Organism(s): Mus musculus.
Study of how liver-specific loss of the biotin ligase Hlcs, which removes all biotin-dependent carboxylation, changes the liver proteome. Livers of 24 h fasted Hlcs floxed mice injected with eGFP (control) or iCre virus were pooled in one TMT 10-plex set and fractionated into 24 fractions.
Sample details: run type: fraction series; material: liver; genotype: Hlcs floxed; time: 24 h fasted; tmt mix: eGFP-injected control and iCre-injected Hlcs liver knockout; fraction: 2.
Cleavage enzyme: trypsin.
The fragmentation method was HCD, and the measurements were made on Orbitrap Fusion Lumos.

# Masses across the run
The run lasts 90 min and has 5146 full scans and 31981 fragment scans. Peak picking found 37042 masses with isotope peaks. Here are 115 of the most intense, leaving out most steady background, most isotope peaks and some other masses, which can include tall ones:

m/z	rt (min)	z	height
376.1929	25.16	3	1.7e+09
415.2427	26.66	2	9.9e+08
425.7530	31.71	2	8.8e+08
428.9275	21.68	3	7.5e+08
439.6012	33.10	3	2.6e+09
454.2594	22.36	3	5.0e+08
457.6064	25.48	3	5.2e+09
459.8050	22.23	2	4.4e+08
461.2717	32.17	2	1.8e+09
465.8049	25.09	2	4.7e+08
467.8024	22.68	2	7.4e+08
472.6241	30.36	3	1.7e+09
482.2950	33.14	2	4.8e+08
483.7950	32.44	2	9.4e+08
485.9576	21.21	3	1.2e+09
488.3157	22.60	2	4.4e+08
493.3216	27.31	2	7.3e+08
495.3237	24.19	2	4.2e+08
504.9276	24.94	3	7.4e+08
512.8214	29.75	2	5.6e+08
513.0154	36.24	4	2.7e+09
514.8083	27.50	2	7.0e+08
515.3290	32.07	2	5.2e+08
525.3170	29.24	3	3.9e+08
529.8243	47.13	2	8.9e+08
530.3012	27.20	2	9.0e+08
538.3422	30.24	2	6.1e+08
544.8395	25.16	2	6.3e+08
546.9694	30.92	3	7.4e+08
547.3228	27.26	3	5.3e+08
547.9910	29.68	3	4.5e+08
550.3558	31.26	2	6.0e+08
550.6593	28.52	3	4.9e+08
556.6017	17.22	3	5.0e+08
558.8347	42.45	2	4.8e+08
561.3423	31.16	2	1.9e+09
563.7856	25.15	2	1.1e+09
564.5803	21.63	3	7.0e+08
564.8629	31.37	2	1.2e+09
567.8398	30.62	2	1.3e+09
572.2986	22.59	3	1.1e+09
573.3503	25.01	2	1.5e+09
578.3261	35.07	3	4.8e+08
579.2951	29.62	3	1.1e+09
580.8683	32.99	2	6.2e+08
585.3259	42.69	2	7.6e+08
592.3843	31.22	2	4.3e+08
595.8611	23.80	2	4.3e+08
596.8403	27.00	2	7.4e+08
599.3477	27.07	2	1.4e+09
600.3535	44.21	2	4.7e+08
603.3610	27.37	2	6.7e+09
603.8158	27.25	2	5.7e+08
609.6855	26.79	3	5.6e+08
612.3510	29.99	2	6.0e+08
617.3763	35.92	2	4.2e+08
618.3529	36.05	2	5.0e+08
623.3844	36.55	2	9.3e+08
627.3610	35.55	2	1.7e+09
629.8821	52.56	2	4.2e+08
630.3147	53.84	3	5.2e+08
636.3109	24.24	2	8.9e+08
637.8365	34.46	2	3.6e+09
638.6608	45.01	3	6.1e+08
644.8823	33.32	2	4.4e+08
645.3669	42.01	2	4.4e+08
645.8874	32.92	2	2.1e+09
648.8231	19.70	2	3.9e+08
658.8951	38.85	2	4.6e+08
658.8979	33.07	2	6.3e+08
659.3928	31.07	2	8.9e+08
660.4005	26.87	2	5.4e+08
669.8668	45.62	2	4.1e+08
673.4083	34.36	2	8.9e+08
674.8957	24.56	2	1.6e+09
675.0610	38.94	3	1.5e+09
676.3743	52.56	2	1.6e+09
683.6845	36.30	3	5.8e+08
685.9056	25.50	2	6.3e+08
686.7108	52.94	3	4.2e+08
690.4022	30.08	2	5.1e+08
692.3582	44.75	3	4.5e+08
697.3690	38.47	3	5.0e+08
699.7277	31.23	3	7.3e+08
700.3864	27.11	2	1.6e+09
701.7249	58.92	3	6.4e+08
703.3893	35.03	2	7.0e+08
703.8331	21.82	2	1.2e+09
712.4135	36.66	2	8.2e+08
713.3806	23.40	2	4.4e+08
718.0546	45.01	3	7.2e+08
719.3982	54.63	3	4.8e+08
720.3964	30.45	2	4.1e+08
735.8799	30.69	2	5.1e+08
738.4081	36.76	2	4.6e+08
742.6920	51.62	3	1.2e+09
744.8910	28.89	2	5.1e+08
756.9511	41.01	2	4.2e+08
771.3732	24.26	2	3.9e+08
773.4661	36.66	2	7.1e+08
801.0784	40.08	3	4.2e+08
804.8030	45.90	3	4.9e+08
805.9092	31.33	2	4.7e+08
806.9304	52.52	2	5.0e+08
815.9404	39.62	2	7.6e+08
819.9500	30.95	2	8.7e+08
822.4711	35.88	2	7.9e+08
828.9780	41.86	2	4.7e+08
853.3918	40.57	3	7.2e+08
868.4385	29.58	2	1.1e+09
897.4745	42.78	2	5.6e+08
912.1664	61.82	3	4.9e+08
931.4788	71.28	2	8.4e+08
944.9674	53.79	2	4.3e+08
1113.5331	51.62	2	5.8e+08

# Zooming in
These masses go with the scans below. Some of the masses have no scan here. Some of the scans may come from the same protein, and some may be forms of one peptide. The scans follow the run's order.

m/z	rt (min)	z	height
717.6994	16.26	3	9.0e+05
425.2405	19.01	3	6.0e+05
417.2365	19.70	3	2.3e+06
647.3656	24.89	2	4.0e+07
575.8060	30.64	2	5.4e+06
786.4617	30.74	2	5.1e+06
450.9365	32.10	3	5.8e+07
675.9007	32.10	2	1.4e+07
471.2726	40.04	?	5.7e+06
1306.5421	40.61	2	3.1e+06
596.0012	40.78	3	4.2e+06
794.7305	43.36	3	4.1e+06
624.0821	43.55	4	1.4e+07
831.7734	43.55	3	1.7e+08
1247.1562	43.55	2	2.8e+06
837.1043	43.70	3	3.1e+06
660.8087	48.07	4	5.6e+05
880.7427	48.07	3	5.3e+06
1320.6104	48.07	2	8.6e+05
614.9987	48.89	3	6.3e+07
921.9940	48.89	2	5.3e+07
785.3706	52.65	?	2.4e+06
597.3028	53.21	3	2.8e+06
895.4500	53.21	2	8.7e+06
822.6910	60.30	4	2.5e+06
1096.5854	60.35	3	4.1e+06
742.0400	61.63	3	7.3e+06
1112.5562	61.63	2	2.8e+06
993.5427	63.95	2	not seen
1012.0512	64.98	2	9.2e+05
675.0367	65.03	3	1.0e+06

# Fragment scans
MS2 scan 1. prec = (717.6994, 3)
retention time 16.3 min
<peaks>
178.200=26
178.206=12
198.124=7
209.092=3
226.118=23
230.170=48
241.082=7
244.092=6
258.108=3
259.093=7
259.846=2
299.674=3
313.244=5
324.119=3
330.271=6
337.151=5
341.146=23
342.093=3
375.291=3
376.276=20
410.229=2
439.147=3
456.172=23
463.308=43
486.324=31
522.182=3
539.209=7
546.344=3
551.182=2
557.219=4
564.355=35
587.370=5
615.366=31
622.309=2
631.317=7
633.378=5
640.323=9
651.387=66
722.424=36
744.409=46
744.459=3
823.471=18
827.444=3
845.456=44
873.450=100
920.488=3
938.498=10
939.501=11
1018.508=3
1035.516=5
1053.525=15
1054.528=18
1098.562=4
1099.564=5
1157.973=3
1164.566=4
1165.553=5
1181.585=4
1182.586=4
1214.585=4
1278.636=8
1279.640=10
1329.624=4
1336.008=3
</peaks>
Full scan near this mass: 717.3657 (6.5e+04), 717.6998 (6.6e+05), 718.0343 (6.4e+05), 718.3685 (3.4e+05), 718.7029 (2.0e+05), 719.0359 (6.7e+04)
Fragment annotation: y1 +K(+229.16) = 376.276, y2 +S = 463.308, y3 +T = 564.355, y4 +S = 651.387, y5 +A = 722.424, y6 +T = 823.471, y7 +D = 938.498, y8 +D = 1053.525, y9 +Q = 1181.585, y10 +P = 1278.636, b2 +K(+229.16)Q = 486.324, b3 +E = 615.366, b4 +E = 744.409, b5 +E = 873.450, b7 +PQ = 1098.562, y3-H2O = 546.344, y4-H2O = 633.378, y7-H2O = 920.488, y8-H2O = 1035.516, y9-NH3 = 1164.566, b3-NH3++ = 299.674, a1 = 330.271, a3 = 587.370, a5 = 845.456, int. PQ-CO = 198.124, int. PQ = 226.118, int. EE-H2O = 241.082, int. QD = 244.092, int. QE = 258.108, int. EE = 259.093, int. PQD = 341.146, int. PQDD = 456.172, int. PQDDT = 557.219, intact tag = 230.170, y7 M+1 = 939.501, y8 M+1 = 1054.528, b7 M+1 = 1099.564, y9 M+1 = 1182.586, y10 M+1 = 1279.640
Peptide candidates:
- K(+229.16)QEEEPQDDTASTSK(+229.16) (confidence 0.99)
From: Nucleolar RNA helicase 2 (Ddx21, Q9JIK5)

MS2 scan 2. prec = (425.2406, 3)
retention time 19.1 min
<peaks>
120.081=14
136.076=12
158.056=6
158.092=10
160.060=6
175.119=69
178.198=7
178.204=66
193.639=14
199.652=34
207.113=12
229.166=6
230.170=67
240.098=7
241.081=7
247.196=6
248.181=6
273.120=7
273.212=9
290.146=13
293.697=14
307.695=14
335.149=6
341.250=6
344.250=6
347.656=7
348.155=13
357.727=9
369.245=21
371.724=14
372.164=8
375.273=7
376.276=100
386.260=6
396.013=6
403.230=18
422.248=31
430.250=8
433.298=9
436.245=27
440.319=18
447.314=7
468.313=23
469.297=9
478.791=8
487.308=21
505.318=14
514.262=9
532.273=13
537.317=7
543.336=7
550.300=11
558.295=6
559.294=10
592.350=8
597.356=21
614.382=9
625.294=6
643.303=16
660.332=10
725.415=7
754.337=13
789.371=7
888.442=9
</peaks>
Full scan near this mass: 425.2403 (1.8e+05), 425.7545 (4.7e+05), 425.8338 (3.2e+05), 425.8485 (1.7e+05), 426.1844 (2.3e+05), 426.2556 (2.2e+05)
Fragment annotation: y1 +R = 175.119, y2 +D = 290.146, y3 +L = 403.230, y4 +E = 532.273, y5 +Q = 660.332, y6 +E = 789.371, y7 +V = 888.442, b1++ +(+229.16)-R = 193.639, b3 +VE = 614.382, b3++ = 307.695, b4++ +Q = 371.724, b5++ +E = 436.245, b7++ +LD = 550.300, y1-NH3 = 158.092, y2-NH3 = 273.120, y4-H2O = 514.262, y5-NH3 = 643.303, b2-NH3 = 468.313, b3-NH3 = 597.356, b4-NH3 = 725.415, intact tag = 230.170
Peptide candidates:
- (+229.16)-RVEQELDR (confidence 0.99)
From: N-acylglucosamine 2-epimerase (Renbp, P82343)

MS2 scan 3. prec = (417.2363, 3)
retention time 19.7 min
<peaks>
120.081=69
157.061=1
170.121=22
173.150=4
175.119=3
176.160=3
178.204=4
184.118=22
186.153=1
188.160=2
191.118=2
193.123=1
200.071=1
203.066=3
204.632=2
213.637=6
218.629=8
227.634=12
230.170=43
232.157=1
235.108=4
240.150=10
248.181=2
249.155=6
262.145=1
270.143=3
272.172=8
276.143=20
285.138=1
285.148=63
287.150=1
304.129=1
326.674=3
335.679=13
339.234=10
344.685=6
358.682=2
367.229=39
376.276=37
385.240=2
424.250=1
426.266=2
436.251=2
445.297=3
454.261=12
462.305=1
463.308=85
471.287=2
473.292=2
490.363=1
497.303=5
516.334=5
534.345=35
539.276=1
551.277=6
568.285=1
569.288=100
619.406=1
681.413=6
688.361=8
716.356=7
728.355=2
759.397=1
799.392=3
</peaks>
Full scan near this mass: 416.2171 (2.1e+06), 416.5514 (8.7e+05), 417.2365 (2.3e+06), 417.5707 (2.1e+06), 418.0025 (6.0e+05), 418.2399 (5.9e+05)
Fragment annotation: y1 +K(+229.16) = 376.276, y2 +S = 463.308, y2++ = 232.157, y3 +A = 534.345, y4 +F = 681.413, b1 +(+229.16)-H = 367.229, b1++ = 184.118, b2 +S = 454.261, b2++ = 227.634, b3 +D = 569.288, b3++ = 285.148, b4 +F = 716.356, b4++ = 358.682, y2-H2O = 445.297, y3-H2O = 516.334, b2-H2O = 436.251, b2-H2O++ = 218.629, b3-H2O = 551.277, b3-H2O++ = 276.143, a1 = 339.234, a2 = 426.266, a4 = 688.361, int. SD = 203.066, Imm-F = 120.081, intact tag = 230.170
Peptide candidates:
- (+229.16)-HSDFASK(+229.16) (confidence 0.99)
From: Vitamin D-binding protein (Gc, P21614)

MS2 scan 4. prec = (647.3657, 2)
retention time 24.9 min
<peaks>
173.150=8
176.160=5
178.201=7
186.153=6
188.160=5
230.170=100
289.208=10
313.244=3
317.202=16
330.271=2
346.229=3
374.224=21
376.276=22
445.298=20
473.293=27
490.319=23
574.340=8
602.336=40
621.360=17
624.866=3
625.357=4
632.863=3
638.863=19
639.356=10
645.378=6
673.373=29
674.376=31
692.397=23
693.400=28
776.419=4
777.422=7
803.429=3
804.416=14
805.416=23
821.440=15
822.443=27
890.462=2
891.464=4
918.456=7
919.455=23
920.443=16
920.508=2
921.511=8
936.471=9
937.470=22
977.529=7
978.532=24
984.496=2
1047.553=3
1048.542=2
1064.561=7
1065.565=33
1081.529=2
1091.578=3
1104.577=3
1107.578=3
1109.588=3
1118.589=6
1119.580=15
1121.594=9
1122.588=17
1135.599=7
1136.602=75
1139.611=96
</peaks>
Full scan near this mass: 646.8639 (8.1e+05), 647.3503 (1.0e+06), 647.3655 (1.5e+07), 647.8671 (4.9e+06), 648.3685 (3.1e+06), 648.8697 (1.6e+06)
Fragment annotation: y1 +K(+229.16) = 376.276, y2 +N = 490.319, y3 +M = 621.360, y4 +A = 692.397, y5 +E = 821.440, y6 +V = 920.508, y7 +G = 977.529, b1 +(+229.16)-S = 317.202, b2 +G = 374.224, b3 +V = 473.293, b4 +E = 602.336, b5 +A = 673.373, b6 +M = 804.416, b7 +N = 918.456, y5-H2O = 803.429, a1 = 289.208, a2 = 346.229, a3 = 445.298, a4 = 574.340, a5 = 645.378, a6 = 776.419, a7 = 890.462, intact tag = 230.170
Peptide candidates:
- (+229.16)-SGVEAMNK(+229.16) (confidence 0.99)
From: 2,4-dienoyl-CoA reductase [(3E)-enoyl-CoA-producing], mitochondrial (Decr1, Q9CQ62)

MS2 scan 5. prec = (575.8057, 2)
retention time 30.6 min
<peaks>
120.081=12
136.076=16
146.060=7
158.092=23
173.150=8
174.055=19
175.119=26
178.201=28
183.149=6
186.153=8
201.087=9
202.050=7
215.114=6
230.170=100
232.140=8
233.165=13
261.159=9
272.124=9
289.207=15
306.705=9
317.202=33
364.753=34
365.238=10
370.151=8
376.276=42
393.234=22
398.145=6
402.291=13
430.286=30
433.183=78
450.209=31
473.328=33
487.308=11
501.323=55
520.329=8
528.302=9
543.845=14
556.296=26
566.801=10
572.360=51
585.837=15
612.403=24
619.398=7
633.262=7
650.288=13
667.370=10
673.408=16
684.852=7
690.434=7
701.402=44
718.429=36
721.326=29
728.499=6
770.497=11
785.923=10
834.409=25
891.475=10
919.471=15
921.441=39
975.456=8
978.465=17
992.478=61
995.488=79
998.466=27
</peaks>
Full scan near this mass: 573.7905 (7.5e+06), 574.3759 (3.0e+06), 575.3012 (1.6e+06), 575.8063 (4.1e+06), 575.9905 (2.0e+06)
Fragment annotation: y1 +R = 175.119, y2 +G = 232.140, y3 +W(+31.99) = 450.209, y5 +AE = 650.288, y6 +A = 721.326, y7 +L = 834.409, b1 +(+229.16)-S = 317.202, b2 +L = 430.286, b3 +A = 501.323, b4 +A = 572.360, b5 +E = 701.402, b6 +W(+31.99) = 919.471, y1-NH3 = 158.092, y2-NH3 = 215.114, y3-NH3 = 433.183, y5-NH3 = 633.262, a1 = 289.207, a2 = 402.291, a3 = 473.328, a5 = 673.408, a6 = 891.475, p-H2O++ = 566.801, int. AAE = 272.124, intact tag = 230.170
Peptide candidates:
- (+229.16)-SLAAEW(+31.99)GR (confidence 0.90)
From: 2,4-dienoyl-CoA reductase [(3E)-enoyl-CoA-producing], mitochondrial (Decr1, Q9CQ62)

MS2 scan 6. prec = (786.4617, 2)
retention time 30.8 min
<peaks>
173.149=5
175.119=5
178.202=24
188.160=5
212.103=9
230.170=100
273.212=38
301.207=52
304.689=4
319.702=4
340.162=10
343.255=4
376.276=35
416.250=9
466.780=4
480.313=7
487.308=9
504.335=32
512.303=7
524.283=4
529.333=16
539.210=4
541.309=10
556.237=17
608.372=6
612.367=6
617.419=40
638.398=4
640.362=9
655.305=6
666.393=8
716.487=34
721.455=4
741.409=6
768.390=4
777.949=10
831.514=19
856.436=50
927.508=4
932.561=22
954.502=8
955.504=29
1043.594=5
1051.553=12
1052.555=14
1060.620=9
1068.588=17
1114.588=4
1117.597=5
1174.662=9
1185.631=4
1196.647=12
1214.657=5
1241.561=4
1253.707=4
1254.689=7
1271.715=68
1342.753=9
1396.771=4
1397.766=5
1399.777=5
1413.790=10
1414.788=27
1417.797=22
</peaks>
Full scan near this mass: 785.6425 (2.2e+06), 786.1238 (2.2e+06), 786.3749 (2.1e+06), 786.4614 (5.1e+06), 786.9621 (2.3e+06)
Fragment annotation: y1 +K(+229.16) = 376.276, y2 +Q = 504.335, y3 +L = 617.419, y4 +V = 716.487, y5 +D = 831.514, y6 +T = 932.561, y6++ = 466.780, y7 +Q = 1060.620, y8 +N = 1174.662, y9 +P = 1271.715, b1 +(+229.16)-A = 301.207, b3 +PN = 512.303, b4 +Q = 640.362, b5 +T = 741.409, b6 +D = 856.436, b7 +V = 955.504, b8 +L = 1068.588, b9 +Q = 1196.647, y2-NH3 = 487.308, y7-NH3 = 1043.594, y9-H2O = 1253.707, y9-NH3 = 1254.689, b8-NH3 = 1051.553, a1 = 273.212, a4 = 612.367, a7 = 927.508, p-NH3++ = 777.949, int. PN = 212.103, int. PNQ = 340.162, int. PNQTD = 556.237, int. PNQTDV = 655.305, intact tag = 230.170, b8-NH3 M+1 = 1052.555
Peptide candidates:
- (+229.16)-APNQTDVLQK(+229.16) (confidence 0.99)
From: Interferon-induced protein with tetratricopeptide repeats 3 (Ifit3, Q64345)

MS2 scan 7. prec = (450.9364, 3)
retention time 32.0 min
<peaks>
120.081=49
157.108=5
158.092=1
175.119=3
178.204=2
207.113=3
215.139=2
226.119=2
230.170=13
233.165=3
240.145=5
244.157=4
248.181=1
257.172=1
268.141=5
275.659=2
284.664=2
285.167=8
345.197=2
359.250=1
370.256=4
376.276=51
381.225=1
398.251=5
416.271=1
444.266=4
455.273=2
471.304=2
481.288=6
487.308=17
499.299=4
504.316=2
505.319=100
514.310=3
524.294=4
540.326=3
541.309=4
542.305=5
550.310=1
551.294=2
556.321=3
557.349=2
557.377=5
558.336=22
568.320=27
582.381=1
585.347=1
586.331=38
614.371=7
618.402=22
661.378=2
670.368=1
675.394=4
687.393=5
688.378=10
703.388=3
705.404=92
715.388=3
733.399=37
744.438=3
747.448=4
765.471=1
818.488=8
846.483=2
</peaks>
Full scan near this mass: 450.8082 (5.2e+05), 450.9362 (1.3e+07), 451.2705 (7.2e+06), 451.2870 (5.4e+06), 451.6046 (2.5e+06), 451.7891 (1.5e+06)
Fragment annotation: y1 +K(+229.16) = 376.276, y2 +E = 505.319, y3 +I = 618.402, y4 +F = 765.471, b2 +RQ = 285.167, b3 +L = 398.251, b4 +T = 499.299, b5 +S = 586.331, b6 +F = 733.399, b7 +I = 846.483, y1-NH3 = 359.250, y2-H2O = 487.308, y2-H2O++ = 244.157, b2-NH3 = 268.141, b3-NH3 = 381.225, b4-H2O = 481.288, b5-H2O = 568.320, b5-H2O++ = 284.664, b6-H2O = 715.388, a2 = 257.172, a3 = 370.256, a4 = 471.304, a5 = 558.336, a6 = 705.404, a7 = 818.488, int. LT = 215.139, Imm-F = 120.081, intact tag = 230.170
Peptide candidates:
- RQLTSFIEK(+229.16) (confidence 0.99)
From: Vitamin D-binding protein (Gc, P21614)

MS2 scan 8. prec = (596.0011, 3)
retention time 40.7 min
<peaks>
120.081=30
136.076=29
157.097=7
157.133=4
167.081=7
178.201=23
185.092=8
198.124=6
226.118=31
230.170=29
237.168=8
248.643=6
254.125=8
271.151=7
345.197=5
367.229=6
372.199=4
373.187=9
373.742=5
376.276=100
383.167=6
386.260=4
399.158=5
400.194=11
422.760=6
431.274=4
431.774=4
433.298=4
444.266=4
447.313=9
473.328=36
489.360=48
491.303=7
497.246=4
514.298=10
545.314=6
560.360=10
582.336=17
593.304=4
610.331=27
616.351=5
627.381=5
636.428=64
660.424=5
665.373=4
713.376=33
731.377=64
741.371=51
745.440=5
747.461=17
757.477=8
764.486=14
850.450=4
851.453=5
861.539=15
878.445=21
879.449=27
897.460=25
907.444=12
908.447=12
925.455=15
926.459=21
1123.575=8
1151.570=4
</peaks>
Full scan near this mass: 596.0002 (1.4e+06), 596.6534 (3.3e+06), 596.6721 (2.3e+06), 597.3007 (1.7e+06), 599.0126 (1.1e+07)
Fragment annotation: y1 +K(+229.16) = 376.276, y2 +I = 489.360, y3 +F = 636.428, y4 +Q = 764.486, y5 +P = 861.539, y5++ = 431.274, b2 +NR = 271.151, b3 +E = 400.194, b4 +P = 497.246, b5 +L = 610.331, b6 +M = 741.371, b8 +PS = 925.455, y4-NH3 = 747.461, y5-NH3++ = 422.760, b2-NH3 = 254.125, b3-NH3 = 383.167, b5-NH3 = 593.304, b8-H2O = 907.444, a3 = 372.199, a5 = 582.336, a6 = 713.376, a8 = 897.460, int. PS-CO = 157.097, int. PS-H2O = 167.081, int. PS = 185.092, int. PQ-CO = 198.124, int. PQ = 226.118, int. PQF = 373.187, Imm-F = 120.081, intact tag = 230.170, b8-H2O M+1 = 908.447
Peptide candidates:
- NREPLMPSPQFIK(+229.16) (confidence 0.99)
From: Mitochondrial import receptor subunit TOM70 (Tomm70, Q9CZW5)

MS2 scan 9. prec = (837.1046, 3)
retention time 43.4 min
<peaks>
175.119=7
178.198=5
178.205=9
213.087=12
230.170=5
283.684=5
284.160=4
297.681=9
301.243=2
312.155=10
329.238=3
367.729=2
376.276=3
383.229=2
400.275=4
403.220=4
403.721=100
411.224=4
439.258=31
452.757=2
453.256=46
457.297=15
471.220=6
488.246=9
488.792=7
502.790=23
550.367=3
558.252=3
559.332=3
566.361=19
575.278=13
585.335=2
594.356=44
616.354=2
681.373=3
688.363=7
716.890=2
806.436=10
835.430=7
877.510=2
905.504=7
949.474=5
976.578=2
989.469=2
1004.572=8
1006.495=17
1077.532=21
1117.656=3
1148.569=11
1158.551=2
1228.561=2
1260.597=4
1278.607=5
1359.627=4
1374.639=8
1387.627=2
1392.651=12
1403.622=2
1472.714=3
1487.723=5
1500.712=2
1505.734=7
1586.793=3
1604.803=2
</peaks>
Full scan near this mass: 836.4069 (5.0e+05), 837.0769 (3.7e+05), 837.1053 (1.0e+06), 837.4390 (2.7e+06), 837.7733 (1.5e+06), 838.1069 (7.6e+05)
Fragment annotation: no ion series assigned
Peptide candidates: unknown

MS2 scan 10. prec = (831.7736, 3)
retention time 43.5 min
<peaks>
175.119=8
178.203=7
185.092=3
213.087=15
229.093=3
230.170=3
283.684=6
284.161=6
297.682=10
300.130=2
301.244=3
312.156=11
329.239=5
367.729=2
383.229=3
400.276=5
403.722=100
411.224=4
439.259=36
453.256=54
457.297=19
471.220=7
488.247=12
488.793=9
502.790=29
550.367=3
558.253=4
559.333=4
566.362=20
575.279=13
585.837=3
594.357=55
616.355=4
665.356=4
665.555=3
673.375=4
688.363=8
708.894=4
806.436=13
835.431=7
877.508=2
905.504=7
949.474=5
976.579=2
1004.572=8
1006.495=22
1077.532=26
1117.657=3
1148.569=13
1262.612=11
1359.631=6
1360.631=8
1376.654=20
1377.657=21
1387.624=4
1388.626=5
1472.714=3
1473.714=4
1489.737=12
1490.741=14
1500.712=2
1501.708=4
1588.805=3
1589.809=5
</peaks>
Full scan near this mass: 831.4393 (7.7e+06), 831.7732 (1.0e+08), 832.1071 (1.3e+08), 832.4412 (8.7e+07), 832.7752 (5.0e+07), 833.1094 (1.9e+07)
Fragment annotation: y1 +R = 175.119, y4 +PSE = 488.247, y5 +S = 575.279, y6 +I = 688.363, y7 +F = 835.431, y8 +N = 949.474, y9 +G = 1006.495, y10 +A = 1077.532, y11 +A = 1148.569, y12 +N = 1262.612, y13 +N = 1376.654, y14 +I = 1489.737, y15 +V = 1588.805, b1 +(+229.16)-V = 329.239, b2 +A = 400.276, b3 +G = 457.297, b4 +H = 594.357, b4++ = 297.682, b6 +PD = 806.436, b6++ = 403.722, b7 +V = 905.504, b7++ = 453.256, b8 +V = 1004.572, b8++ = 502.790, b9 +I = 1117.657, b9++ = 559.333, b10++ +N = 616.355, b11++ +N = 673.375, b12++ +A = 708.894, y4-NH3 = 471.220, y5-NH3 = 558.253, y13-NH3 = 1359.631, y14-NH3 = 1472.714, a1 = 301.244, a4 = 566.362, a7 = 877.508, a8 = 976.579, int. SP = 185.092, int. PD = 213.087, int. NN = 229.093, int. NNA = 300.130, int. PDV = 312.156, int. PDVV = 411.224, intact tag = 230.170, y13-NH3 M+1 = 1360.631, y13 M+1 = 1377.657, y14-NH3 M+1 = 1473.714, y14 M+1 = 1490.741, y15 M+1 = 1589.809
Peptide candidates:
- (+229.16)-VAGHPDVVINNAAGNFISPSER (confidence 0.99)
From: 2,4-dienoyl-CoA reductase [(3E)-enoyl-CoA-producing], mitochondrial (Decr1, Q9CQ62)

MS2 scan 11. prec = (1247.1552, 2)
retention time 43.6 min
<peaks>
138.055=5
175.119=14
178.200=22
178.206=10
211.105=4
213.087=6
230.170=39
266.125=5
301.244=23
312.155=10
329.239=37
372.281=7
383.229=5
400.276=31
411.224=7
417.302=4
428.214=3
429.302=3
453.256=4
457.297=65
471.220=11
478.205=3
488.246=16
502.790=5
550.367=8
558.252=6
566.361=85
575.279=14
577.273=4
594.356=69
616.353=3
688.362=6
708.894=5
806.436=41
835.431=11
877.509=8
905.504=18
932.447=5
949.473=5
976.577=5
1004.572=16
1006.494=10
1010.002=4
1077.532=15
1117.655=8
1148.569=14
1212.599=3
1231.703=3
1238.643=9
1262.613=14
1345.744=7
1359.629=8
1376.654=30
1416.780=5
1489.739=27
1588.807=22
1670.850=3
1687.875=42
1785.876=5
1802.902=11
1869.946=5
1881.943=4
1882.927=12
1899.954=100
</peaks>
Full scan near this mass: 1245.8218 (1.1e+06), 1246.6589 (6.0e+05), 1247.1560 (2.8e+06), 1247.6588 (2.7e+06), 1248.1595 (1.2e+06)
The same neutral mass as scan 10, at another charge and at about the same time. Recurring here: scan 10's y8, y9, y10, y11, y12, y13, y14 and y15.
Fragment annotation: y1 +R = 175.119, y4 +PSE = 488.246, y5 +S = 575.279, y6 +I = 688.362, y7 +F = 835.431, y8 +N = 949.473, y9 +G = 1006.494, y10 +A = 1077.532, y11 +A = 1148.569, y12 +N = 1262.613, y13 +N = 1376.654, y14 +I = 1489.739, y15 +V = 1588.807, y16 +V = 1687.875, y17 +D = 1802.902, y18 +P = 1899.954, b1 +(+229.16)-V = 329.239, b2 +A = 400.276, b3 +G = 457.297, b4 +H = 594.356, b6 +PD = 806.436, b7 +V = 905.504, b8 +V = 1004.572, b9 +I = 1117.655, b10 +N = 1231.703, b11 +N = 1345.744, b12 +A = 1416.780, b12++ = 708.894, y4-NH3 = 471.220, y5-NH3 = 558.252, y8-NH3 = 932.447, y13-NH3 = 1359.629, y16-NH3 = 1670.850, y17-NH3 = 1785.876, y18-H2O = 1881.943, y18-NH3 = 1882.927, y19-H2O++ = 1010.002, a1 = 301.244, a2 = 372.281, a3 = 429.302, a4 = 566.361, a7 = 877.509, a8 = 976.577, p-NH3++ = 1238.643, int. PD = 213.087, int. AGH = 266.125, int. PDV = 312.155, int. PDVV = 411.224, intact tag = 230.170
Peptide candidates:
- (+229.16)-VAGHPDVVINNAAGNFISPSER (confidence 0.99)
From: 2,4-dienoyl-CoA reductase [(3E)-enoyl-CoA-producing], mitochondrial (Decr1, Q9CQ62)

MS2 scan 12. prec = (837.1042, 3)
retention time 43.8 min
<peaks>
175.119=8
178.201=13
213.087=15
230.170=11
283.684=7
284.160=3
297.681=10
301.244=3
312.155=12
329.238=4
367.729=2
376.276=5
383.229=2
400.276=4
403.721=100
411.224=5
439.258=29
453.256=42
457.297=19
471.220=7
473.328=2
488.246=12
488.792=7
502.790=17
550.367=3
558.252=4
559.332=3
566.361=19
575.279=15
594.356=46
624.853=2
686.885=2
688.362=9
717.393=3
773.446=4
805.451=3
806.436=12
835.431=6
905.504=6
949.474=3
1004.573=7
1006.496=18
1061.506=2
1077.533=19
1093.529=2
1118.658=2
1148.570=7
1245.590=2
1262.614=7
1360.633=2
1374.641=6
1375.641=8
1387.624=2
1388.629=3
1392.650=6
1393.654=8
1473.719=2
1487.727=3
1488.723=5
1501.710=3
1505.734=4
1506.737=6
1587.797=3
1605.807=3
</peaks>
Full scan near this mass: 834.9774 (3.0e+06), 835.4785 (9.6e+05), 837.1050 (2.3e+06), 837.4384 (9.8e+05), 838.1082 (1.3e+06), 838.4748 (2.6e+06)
Fragment annotation: no ion series assigned
Peptide candidates: no reliable match

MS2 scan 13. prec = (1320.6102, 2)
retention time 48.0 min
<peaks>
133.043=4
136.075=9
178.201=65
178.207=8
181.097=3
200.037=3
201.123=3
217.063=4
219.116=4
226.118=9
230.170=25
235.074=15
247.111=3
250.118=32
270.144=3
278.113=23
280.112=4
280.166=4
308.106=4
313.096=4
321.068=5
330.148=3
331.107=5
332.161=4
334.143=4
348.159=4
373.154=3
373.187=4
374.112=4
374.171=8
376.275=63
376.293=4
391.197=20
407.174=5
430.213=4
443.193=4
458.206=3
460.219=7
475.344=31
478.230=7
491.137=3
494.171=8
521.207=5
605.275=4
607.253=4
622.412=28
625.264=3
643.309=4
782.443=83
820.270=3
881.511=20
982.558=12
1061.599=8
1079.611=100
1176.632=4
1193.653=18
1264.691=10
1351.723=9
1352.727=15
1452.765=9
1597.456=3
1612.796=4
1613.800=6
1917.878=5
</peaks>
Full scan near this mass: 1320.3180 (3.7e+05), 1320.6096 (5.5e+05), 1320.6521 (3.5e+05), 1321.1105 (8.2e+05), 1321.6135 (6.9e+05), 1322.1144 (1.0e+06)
Fragment annotation: y1 +K(+229.16) = 376.275, y2 +V = 475.344, y3 +F = 622.412, y4 +C(+57.02) = 782.443, y5 +V = 881.511, y6 +T = 982.558, y7 +P = 1079.611, y8 +N = 1193.653, y9 +A = 1264.691, y10 +S = 1351.723, y11 +T = 1452.765, y12 +C(+57.02) = 1612.796, b2 +NY = 278.113, b3 +L = 391.197, b4 +S = 478.230, b5 +M(+15.99) = 625.264, y7-H2O = 1061.599, y8-NH3 = 1176.632, b3-H2O = 373.187, b3-NH3 = 374.171, b4-H2O = 460.219, b5-H2O = 607.253, a2 = 250.118, int. LS = 201.123, int. SM(+15.99)-H2O = 217.063, int. M(+15.99)V-CO = 219.116, int. SM(+15.99) = 235.074, int. M(+15.99)V = 247.111, int. C(+57.02)F-CO = 280.112, int. C(+57.02)F = 308.106, int. C(+57.02)C(+57.02) = 321.068, int. LSM(+15.99)-H2O = 330.148, int. SM(+15.99)V = 334.143, int. LSM(+15.99) = 348.159, int. VC(+57.02)F = 407.174, int. PTVC(+57.02) = 458.206, int. PTVC(+57.02)F = 605.275, Imm-C(cam) = 133.043, Imm-Y = 136.075, intact tag = 230.170, y10 M+1 = 1352.727, y12 M+1 = 1613.800
Peptide candidates:
- NYLSM(+15.99)VGSC(+57.02)C(+57.02)TSANPTVC(+57.02)FVK(+229.16) (confidence 0.99)
From: Vitamin D-binding protein (Gc, P21614)

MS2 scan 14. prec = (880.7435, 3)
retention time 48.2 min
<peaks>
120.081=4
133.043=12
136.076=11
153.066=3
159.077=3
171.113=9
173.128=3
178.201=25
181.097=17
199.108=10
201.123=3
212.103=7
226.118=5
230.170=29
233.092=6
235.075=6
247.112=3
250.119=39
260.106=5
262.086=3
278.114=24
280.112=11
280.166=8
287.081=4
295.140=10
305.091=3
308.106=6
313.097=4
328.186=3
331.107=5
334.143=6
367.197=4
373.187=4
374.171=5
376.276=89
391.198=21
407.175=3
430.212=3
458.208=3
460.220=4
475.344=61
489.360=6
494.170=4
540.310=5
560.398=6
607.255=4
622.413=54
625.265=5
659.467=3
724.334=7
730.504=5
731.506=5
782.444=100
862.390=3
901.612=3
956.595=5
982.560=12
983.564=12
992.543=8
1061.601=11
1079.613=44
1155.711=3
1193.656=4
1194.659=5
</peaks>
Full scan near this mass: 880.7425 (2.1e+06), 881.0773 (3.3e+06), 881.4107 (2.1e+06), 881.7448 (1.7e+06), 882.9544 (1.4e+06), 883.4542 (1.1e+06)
The same neutral mass as scan 13, in a different charge state and at about the same time. The peaks in common include that scan's b5, y1, y2, y3, y4, y6, y7 and y8.
Fragment annotation: y1 +K(+229.16) = 376.276, y2 +V = 475.344, y3 +F = 622.413, y4 +C(+57.02) = 782.444, y6 +TV = 982.560, y7 +P = 1079.613, y7++ = 540.310, y8 +N = 1193.656, b2 +NY = 278.114, b3 +L = 391.198, b5 +SM(+15.99) = 625.265, b6 +V = 724.334, y7-H2O = 1061.601, b2-H2O = 260.106, b3-H2O = 373.187, b3-NH3 = 374.171, b4-H2O = 460.220, b5-H2O = 607.255, a2 = 250.119, int. SA = 159.077, int. PT-CO = 171.113, int. LS-CO = 173.128, int. PT-H2O = 181.097, int. PT = 199.108, int. LS = 201.123, int. NP = 212.103, int. SM(+15.99) = 235.075, int. M(+15.99)V = 247.112, int. C(+57.02)T = 262.086, int. C(+57.02)F-CO = 280.112, int. GSC(+57.02)-H2O = 287.081, int. GSC(+57.02) = 305.091, int. C(+57.02)F = 308.106, int. SM(+15.99)V = 334.143, int. VC(+57.02)F = 407.175, int. PTVC(+57.02) = 458.208, Imm-F = 120.081, Imm-C(cam) = 133.043, Imm-Y = 136.076, intact tag = 230.170, y6 M+1 = 983.564, y8 M+1 = 1194.659
Peptide candidates:
- NYLSM(+15.99)VGSC(+57.02)C(+57.02)TSANPTVC(+57.02)FVK(+229.16) (confidence 0.99)
From: Vitamin D-binding protein (Gc, P21614)

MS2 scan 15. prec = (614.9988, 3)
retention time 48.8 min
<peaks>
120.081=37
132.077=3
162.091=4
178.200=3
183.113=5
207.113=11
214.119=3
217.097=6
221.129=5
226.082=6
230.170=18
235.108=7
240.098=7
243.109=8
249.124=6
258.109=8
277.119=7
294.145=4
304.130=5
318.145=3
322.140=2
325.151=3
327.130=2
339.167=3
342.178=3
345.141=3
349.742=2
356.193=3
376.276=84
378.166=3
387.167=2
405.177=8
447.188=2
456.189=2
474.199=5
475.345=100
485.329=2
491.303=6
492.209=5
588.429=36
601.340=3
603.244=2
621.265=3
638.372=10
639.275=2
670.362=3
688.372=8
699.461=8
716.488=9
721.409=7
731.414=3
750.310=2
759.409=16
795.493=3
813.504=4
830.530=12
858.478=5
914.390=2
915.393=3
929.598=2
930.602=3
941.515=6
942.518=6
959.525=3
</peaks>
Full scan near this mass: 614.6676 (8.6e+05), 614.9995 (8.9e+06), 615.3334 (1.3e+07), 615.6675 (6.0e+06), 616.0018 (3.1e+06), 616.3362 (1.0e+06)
Fragment annotation: y1 +K(+229.16) = 376.276, y2 +V = 475.345, y3 +L = 588.429, y4 +Q = 716.488, y5 +N = 830.530, y6 +V = 929.598, b2 +FS = 235.108, b3 +S = 322.140, b8 = 914.390, y4-NH3 = 699.461, y5-NH3 = 813.504, b2-H2O = 217.097, b3-H2O = 304.130, b5-H2O = 492.209, b6-H2O = 639.275, a2 = 207.113, a3 = 294.145, int. VN = 214.119, int. TF-CO = 221.129, int. EQ-H2O = 240.098, int. NQ = 243.109, int. TF = 249.124, int. EQ = 258.109, int. FE = 277.119, int. QVN = 342.178, int. NQL = 356.193, int. TFE = 378.166, int. FEQ-H2O = 387.167, int. FEQ = 405.177, Imm-F = 120.081, intact tag = 230.170, b8 M+1 = 915.393, y6 M+1 = 930.602
Peptide candidates:
- FSSSTFEQVNQLVK(+229.16) (confidence 0.99)
From: Vitamin D-binding protein (Gc, P21614)

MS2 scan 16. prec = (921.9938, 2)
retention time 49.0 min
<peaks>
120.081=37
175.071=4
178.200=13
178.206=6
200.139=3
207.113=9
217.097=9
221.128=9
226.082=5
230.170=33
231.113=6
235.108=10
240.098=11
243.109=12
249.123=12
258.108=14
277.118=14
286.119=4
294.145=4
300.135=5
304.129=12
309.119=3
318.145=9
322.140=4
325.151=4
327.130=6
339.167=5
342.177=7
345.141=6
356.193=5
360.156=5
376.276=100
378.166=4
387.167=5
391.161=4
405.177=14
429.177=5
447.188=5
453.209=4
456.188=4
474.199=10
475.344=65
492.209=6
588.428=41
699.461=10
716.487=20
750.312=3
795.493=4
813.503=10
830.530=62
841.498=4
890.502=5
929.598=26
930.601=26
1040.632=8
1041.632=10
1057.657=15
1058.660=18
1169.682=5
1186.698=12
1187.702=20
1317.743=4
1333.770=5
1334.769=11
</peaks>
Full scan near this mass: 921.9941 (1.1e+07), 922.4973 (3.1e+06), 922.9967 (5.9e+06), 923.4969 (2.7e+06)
Same neutral mass as scan 15, in a different charge state and at about the same time. The peaks in common include that scan's b2, b3, y1, y2, y3, y4, y5 and y6.
Fragment annotation: y1 +K(+229.16) = 376.276, y2 +V = 475.344, y3 +L = 588.428, y4 +Q = 716.487, y5 +N = 830.530, y6 +V = 929.598, y7 +Q = 1057.657, y8 +E = 1186.698, y9 +F = 1333.770, b2 +FS = 235.108, b3 +S = 322.140, y4-NH3 = 699.461, y5-NH3 = 813.503, y7-NH3 = 1040.632, y8-NH3 = 1169.682, b2-H2O = 217.097, b3-H2O = 304.129, b4-H2O = 391.161, b5-H2O = 492.209, a2 = 207.113, a3 = 294.145, int. SS = 175.071, int. TF-CO = 221.128, int. TF-H2O = 231.113, int. EQ-H2O = 240.098, int. NQ = 243.109, int. TF = 249.123, int. EQ = 258.108, int. FE = 277.118, int. QVN = 342.177, int. NQL = 356.193, int. TFE-H2O = 360.156, int. TFE = 378.166, int. FEQ-H2O = 387.167, int. FEQ = 405.177, Imm-F = 120.081, intact tag = 230.170, y6 M+1 = 930.601, y7-NH3 M+1 = 1041.632, y7 M+1 = 1058.660
Peptide candidates:
- FSSSTFEQVNQLVK(+229.16) (confidence 0.99)
From: Vitamin D-binding protein (Gc, P21614)

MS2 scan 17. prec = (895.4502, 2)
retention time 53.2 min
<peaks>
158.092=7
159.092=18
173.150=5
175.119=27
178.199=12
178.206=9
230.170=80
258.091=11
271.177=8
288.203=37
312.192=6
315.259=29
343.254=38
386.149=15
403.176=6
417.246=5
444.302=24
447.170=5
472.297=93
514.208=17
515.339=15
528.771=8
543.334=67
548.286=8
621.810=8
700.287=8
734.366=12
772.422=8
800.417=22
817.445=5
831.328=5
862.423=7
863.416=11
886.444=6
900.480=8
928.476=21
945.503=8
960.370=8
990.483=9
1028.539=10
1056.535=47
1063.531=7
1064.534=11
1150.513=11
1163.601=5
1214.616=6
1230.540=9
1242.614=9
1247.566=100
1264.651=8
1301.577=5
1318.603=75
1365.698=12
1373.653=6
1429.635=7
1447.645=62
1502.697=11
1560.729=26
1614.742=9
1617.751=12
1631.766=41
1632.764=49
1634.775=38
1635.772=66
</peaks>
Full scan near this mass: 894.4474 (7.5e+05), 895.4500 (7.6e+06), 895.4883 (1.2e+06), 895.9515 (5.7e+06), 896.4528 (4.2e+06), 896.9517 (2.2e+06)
Fragment annotation: y1 +R = 175.119, y2 +L = 288.203, y3 +E = 417.246, y4 +M = 548.286, y5 +W = 734.366, y6 +Q = 862.423, y7 +Q = 990.483, y8 +C(+57.02) = 1150.513, y9 +P = 1247.566, y10 +A = 1318.603, y11 +E = 1447.645, b1 +(+229.16)-L = 343.254, b2 +E = 472.297, b3 +A = 543.334, b5 +PC(+57.02) = 800.417, b6 +Q = 928.476, b7 +Q = 1056.535, b8 +W = 1242.614, b9 +M = 1373.653, b10 +E = 1502.697, y1-NH3 = 158.092, y2-NH3 = 271.177, y9-NH3 = 1230.540, y10-NH3 = 1301.577, y11-H2O = 1429.635, a1 = 315.259, a2 = 444.302, a3 = 515.339, a5 = 772.422, a6 = 900.480, a7 = 1028.539, a8 = 1214.616, p-H2O++ = 886.444, int. PC(+57.02) = 258.091, int. PC(+57.02)Q = 386.149, int. WME = 447.170, int. PC(+57.02)QQ = 514.208, int. PC(+57.02)QQW = 700.287, int. PC(+57.02)QQWM = 831.328, Imm-W = 159.092, intact tag = 230.170
Peptide candidates:
- (+229.16)-LEAPC(+57.02)QQWMELR (confidence 0.99)
From: 5-hydroxyisourate hydrolase (Urah, Q9CRB3)

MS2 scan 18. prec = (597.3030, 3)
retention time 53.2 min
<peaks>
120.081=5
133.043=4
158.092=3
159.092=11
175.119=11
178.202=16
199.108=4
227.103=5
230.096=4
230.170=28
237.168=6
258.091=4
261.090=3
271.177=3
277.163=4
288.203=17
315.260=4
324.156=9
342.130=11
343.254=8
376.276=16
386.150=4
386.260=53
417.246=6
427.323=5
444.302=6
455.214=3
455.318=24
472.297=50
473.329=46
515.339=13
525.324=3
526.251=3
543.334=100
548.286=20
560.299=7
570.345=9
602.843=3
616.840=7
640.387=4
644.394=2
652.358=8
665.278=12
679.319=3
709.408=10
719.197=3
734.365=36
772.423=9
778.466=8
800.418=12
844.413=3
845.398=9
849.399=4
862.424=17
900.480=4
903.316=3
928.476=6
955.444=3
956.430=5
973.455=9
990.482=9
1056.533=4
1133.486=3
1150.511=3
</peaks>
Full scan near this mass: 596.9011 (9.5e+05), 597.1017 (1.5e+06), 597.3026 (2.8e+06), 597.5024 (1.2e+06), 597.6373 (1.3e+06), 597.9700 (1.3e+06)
Same neutral mass as scan 17, in a different charge state and at about the same time. The peaks in common include scan 17's y1, y2, y3, y4, y5, y6, y7 and y8.
Fragment annotation: y1 +R = 175.119, y2 +L = 288.203, y3 +E = 417.246, y4 +M = 548.286, y5 +W = 734.365, y6 +Q = 862.424, y7 +Q = 990.482, y8 +C(+57.02) = 1150.511, b1 +(+229.16)-L = 343.254, b2 +E = 472.297, b3 +A = 543.334, b4 +P = 640.387, b5 +C(+57.02) = 800.418, b6 +Q = 928.476, b7 +Q = 1056.533, y1-NH3 = 158.092, y2-NH3 = 271.177, y6-H2O = 844.413, y6-NH3 = 845.398, y7-NH3 = 973.455, y8-NH3 = 1133.486, b3-H2O = 525.324, a1 = 315.260, a2 = 444.302, a3 = 515.339, a5 = 772.423, a6 = 900.480, int. PC(+57.02)-CO = 230.096, int. PC(+57.02) = 258.091, int. ME = 261.090, int. PC(+57.02)Q = 386.150, Imm-C(cam) = 133.043, Imm-W = 159.092, intact tag = 230.170
Peptide candidates:
- (+229.16)-LEAPC(+57.02)QQWMELR (confidence 0.99)
From: 5-hydroxyisourate hydrolase (Urah, Q9CRB3)

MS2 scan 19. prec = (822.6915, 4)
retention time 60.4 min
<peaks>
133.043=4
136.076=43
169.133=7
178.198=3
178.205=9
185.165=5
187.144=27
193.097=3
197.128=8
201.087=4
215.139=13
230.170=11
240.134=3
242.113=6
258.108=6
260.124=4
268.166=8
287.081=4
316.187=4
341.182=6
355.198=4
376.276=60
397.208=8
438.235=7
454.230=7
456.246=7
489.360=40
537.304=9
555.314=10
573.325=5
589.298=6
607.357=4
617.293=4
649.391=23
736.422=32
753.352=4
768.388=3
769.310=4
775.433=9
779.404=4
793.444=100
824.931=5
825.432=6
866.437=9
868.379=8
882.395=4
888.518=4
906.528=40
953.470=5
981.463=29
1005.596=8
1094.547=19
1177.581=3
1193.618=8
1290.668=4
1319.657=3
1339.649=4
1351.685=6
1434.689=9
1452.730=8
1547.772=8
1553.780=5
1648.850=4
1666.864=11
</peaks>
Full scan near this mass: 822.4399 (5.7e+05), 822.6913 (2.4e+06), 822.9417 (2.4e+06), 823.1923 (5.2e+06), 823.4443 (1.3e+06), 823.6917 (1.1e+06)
Fragment annotation: y1 +K(+229.16) = 376.276, y2 +I = 489.360, y3 +C(+57.02) = 649.391, y4 +S = 736.422, y5 +G = 793.444, y6 +I = 906.528, y7 +V = 1005.596, b2 +TL = 215.139, b3 +T = 316.187, b6 +GTV = 573.325, b16 = 1553.780, b17 +I = 1666.864, y5-H2O = 775.433, y6-H2O = 888.518, b2-H2O = 197.128, b4-H2O = 355.198, b5-H2O = 456.246, b6-H2O = 555.314, b16-H2O++ = 768.388, b17-H2O = 1648.850, b17-H2O++ = 824.931, a2 = 187.144, int. AE = 201.087, int. TGT-H2O = 242.113, int. AEG = 258.108, int. TGT = 260.124, int. PVA = 268.166, int. PVAE = 397.208, int. PVAEG = 454.230, int. PVAEGY = 617.293, Imm-C(cam) = 133.043, Imm-Y = 136.076, intact tag = 230.170, b17-H2O++ M+1 = 825.432
Peptide candidates:
- TLTGTVIDSGDGVTHVIPVAEGYVIGSC(+57.02)IK(+229.16) (confidence 0.90)
From: Actin-related protein 3 (Actr3, Q99JY9)

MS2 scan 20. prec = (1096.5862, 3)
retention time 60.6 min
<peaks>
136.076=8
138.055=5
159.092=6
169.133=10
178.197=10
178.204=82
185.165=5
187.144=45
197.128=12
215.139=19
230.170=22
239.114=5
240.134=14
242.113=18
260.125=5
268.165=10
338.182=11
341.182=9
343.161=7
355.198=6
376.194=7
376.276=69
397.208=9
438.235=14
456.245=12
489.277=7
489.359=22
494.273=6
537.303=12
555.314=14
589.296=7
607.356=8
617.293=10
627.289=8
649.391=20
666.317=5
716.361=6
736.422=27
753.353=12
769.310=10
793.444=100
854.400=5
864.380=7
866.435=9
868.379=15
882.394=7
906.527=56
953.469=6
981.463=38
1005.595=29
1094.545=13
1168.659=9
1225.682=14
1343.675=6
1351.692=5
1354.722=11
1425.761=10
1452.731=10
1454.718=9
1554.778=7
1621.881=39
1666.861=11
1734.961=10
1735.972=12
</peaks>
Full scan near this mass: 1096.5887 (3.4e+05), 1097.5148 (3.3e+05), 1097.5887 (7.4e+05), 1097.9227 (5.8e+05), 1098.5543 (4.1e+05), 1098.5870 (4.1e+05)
Same neutral mass as scan 19, at another charge and at about the same time. Shared peaks include that scan's b17, y1, y2, y3, y4, y5, y6 and y7.
Fragment annotation: y1 +K(+229.16) = 376.276, y2 +I = 489.359, y3 +C(+57.02) = 649.391, y4 +S = 736.422, y5 +G = 793.444, y6 +I = 906.527, y7 +V = 1005.595, y8 +Y = 1168.659, y9 +G = 1225.682, y10 +E = 1354.722, y11 +A = 1425.761, y13 +PV = 1621.881, y14 +I = 1734.961, b2 +TL = 215.139, b15 = 1454.718, b17 +VI = 1666.861, b2-H2O = 197.128, b4-H2O = 355.198, b5-H2O = 456.245, b6-H2O = 555.314, a2 = 187.144, int. TH = 239.114, int. TGT-H2O = 242.113, int. TGT = 260.125, int. PVA = 268.165, int. VTH = 338.182, int. PVAE = 397.208, int. PVAEGY = 617.293, Imm-Y = 136.076, intact tag = 230.170, y14 M+1 = 1735.972
Peptide candidates:
- TLTGTVIDSGDGVTHVIPVAEGYVIGSC(+57.02)IK(+229.16) (confidence 0.99)
From: Actin-related protein 3 (Actr3, Q99JY9)

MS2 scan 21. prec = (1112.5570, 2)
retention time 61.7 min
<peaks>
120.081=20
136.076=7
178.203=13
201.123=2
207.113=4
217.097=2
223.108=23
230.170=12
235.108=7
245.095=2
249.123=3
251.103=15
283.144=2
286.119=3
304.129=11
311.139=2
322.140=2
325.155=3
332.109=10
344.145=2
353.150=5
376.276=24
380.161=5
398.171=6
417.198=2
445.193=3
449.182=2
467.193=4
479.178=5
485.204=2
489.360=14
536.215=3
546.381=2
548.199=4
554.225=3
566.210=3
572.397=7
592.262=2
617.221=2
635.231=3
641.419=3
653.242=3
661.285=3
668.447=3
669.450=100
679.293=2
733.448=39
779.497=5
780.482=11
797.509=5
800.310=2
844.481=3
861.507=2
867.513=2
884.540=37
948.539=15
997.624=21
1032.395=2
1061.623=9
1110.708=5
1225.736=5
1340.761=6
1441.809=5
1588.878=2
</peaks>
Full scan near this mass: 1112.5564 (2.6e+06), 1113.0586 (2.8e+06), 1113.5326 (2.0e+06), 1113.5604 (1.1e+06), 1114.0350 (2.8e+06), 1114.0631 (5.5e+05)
Fragment annotation: y1 +K(+229.16) = 376.276, y2 +L = 489.360, y4 +PM(+15.99) = 733.448, y5 +Q = 861.507, y6 +S = 948.539, y7 +I = 1061.623, b2 +SY = 251.103, b3 +F = 398.171, b4 +S = 485.204, y3-CH4SO = 572.397, y4-CH4SO = 669.450, y5-CH4SO = 797.509, y5-NH3 = 844.481, y6-CH4SO = 884.540, y7-CH4SO = 997.624, y8-CH4SO = 1110.708, y9-CH4SO = 1225.736, y10-CH4SO = 1340.761, y11-CH4SO = 1441.809, y12-CH4SO = 1588.878, b3-H2O = 380.161, b4-H2O = 467.193, b5-H2O = 554.225, b9-H2O = 1032.395, a2 = 223.108, int. FSS-H2O = 304.129, int. FSS = 322.140, int. TDD = 332.109, int. DDI = 344.145, int. TDDI = 445.193, int. FTDD = 479.178, Imm-F = 120.081, Imm-Y = 136.076, intact tag = 230.170
Peptide candidates:
- SYFSSFTDDIISQPM(+15.99)LK(+229.16) (confidence 0.95)
From: Mitochondrial import receptor subunit TOM70 (Tomm70, Q9CZW5)

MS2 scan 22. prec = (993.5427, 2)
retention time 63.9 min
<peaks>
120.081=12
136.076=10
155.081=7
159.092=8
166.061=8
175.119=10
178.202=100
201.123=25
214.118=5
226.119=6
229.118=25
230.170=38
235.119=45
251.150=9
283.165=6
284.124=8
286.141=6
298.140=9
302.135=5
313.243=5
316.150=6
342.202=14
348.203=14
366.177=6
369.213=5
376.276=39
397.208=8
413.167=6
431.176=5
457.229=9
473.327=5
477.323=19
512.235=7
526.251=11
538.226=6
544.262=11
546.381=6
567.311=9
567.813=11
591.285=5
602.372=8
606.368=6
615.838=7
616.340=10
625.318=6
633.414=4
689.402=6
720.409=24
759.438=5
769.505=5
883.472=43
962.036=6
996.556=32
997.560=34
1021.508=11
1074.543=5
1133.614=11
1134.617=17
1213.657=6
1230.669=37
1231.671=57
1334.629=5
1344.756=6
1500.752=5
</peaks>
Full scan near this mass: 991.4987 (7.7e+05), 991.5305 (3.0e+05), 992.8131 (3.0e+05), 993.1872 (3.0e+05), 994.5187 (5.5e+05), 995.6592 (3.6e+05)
Fragment annotation: no ion series assigned
Peptide candidates: no reliable match

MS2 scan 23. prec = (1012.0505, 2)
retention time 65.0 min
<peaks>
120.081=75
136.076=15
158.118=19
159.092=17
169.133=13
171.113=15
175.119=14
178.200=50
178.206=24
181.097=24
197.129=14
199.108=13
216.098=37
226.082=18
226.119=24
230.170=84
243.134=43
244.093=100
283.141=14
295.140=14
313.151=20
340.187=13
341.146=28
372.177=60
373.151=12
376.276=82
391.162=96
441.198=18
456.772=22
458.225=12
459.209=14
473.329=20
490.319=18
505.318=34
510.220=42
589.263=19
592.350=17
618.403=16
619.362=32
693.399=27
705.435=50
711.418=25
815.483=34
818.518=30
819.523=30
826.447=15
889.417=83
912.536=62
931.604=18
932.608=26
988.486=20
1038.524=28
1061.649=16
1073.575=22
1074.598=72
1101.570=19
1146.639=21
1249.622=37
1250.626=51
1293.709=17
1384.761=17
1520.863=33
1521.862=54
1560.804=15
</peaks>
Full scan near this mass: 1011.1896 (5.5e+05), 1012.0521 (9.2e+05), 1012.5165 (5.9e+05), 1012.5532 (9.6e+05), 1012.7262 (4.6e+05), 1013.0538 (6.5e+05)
Fragment annotation: y1 +K(+229.16) = 376.276, y2 +E = 505.318, y3 +L = 618.403, y4 +S = 705.435, y5 +L = 818.518, y6 +I = 931.604, b2 +NE = 244.093, b3 +F = 391.162, b2-H2O = 226.082, b3-H2O = 373.151, a2 = 216.098, int. PTN-H2O = 295.140, int. PTN = 313.151, int. PTNFE = 589.263, Imm-F = 120.081, intact tag = 230.170, y5 M+1 = 819.523
Peptide candidates:
- NEFIPTNFEILSLEK(+229.16) (confidence 0.99)
From: Insulin-degrading enzyme (Ide, Q9JHR7)

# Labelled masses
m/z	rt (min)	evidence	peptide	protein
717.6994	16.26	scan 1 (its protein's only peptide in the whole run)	K(+229.16)QEEEPQDDTASTSK(+229.16)	Ddx21 (rests on one peptide)
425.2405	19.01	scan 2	(+229.16)-RVEQELDR	Renbp
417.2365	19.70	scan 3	(+229.16)-HSDFASK(+229.16)	Gc
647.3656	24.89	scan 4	(+229.16)-SGVEAMNK(+229.16)	Decr1
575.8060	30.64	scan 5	(+229.16)-SLAAEW(+31.99)GR	Decr1
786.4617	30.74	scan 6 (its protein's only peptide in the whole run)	(+229.16)-APNQTDVLQK(+229.16)	Ifit3 (rests on one peptide)
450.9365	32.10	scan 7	RQLTSFIEK(+229.16)	Gc
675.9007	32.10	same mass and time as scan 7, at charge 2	RQLTSFIEK(+229.16)	Gc
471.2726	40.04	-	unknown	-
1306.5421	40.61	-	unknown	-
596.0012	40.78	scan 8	NREPLMPSPQFIK(+229.16)	Tomm70
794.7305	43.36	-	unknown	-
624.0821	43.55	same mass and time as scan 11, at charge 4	(+229.16)-VAGHPDVVINNAAGNFISPSER	Decr1
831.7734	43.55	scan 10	(+229.16)-VAGHPDVVINNAAGNFISPSER	Decr1
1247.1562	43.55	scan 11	(+229.16)-VAGHPDVVINNAAGNFISPSER	Decr1
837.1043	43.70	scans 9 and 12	unknown	-
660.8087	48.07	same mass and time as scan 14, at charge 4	NYLSM(+15.99)VGSC(+57.02)C(+57.02)TSANPTVC(+57.02)FVK(+229.16)	Gc
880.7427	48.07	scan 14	NYLSM(+15.99)VGSC(+57.02)C(+57.02)TSANPTVC(+57.02)FVK(+229.16)	Gc
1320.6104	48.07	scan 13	NYLSM(+15.99)VGSC(+57.02)C(+57.02)TSANPTVC(+57.02)FVK(+229.16)	Gc
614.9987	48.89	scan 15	FSSSTFEQVNQLVK(+229.16)	Gc
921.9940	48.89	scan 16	FSSSTFEQVNQLVK(+229.16)	Gc
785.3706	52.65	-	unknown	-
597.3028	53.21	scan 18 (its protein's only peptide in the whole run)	(+229.16)-LEAPC(+57.02)QQWMELR	Urah (rests on one peptide)
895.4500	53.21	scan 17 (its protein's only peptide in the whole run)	(+229.16)-LEAPC(+57.02)QQWMELR	Urah (rests on one peptide)
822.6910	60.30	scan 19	TLTGTVIDSGDGVTHVIPVAEGYVIGSC(+57.02)IK(+229.16)	Actr3
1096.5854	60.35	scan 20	TLTGTVIDSGDGVTHVIPVAEGYVIGSC(+57.02)IK(+229.16)	Actr3
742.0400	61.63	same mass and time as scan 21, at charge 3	SYFSSFTDDIISQPM(+15.99)LK(+229.16)	Tomm70
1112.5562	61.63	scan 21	SYFSSFTDDIISQPM(+15.99)LK(+229.16)	Tomm70
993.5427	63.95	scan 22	unknown	-
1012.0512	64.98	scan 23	NEFIPTNFEILSLEK(+229.16)	Ide
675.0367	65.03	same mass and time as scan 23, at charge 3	NEFIPTNFEILSLEK(+229.16)	Ide

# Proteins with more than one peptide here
- Scans 3, 7, 13, 14, 15 and 16: 4 peptides of Vitamin D-binding protein (Gc, P21614). These scans cover residues 52-65, 181-201, 394-402 and 445-451 of its 476 residues.
- Scans 4, 5, 10 and 11: 3 peptides of 2,4-dienoyl-CoA reductase [(3E)-enoyl-CoA-producing], mitochondrial (Decr1, Q9CQ62). These scans cover residues 134-155 and 215-230 of its 335 residues.
- Scans 8 and 21: 2 peptides of Mitochondrial import receptor subunit TOM70 (Tomm70, Q9CZW5). These scans cover residues 249-278 of its 611 residues.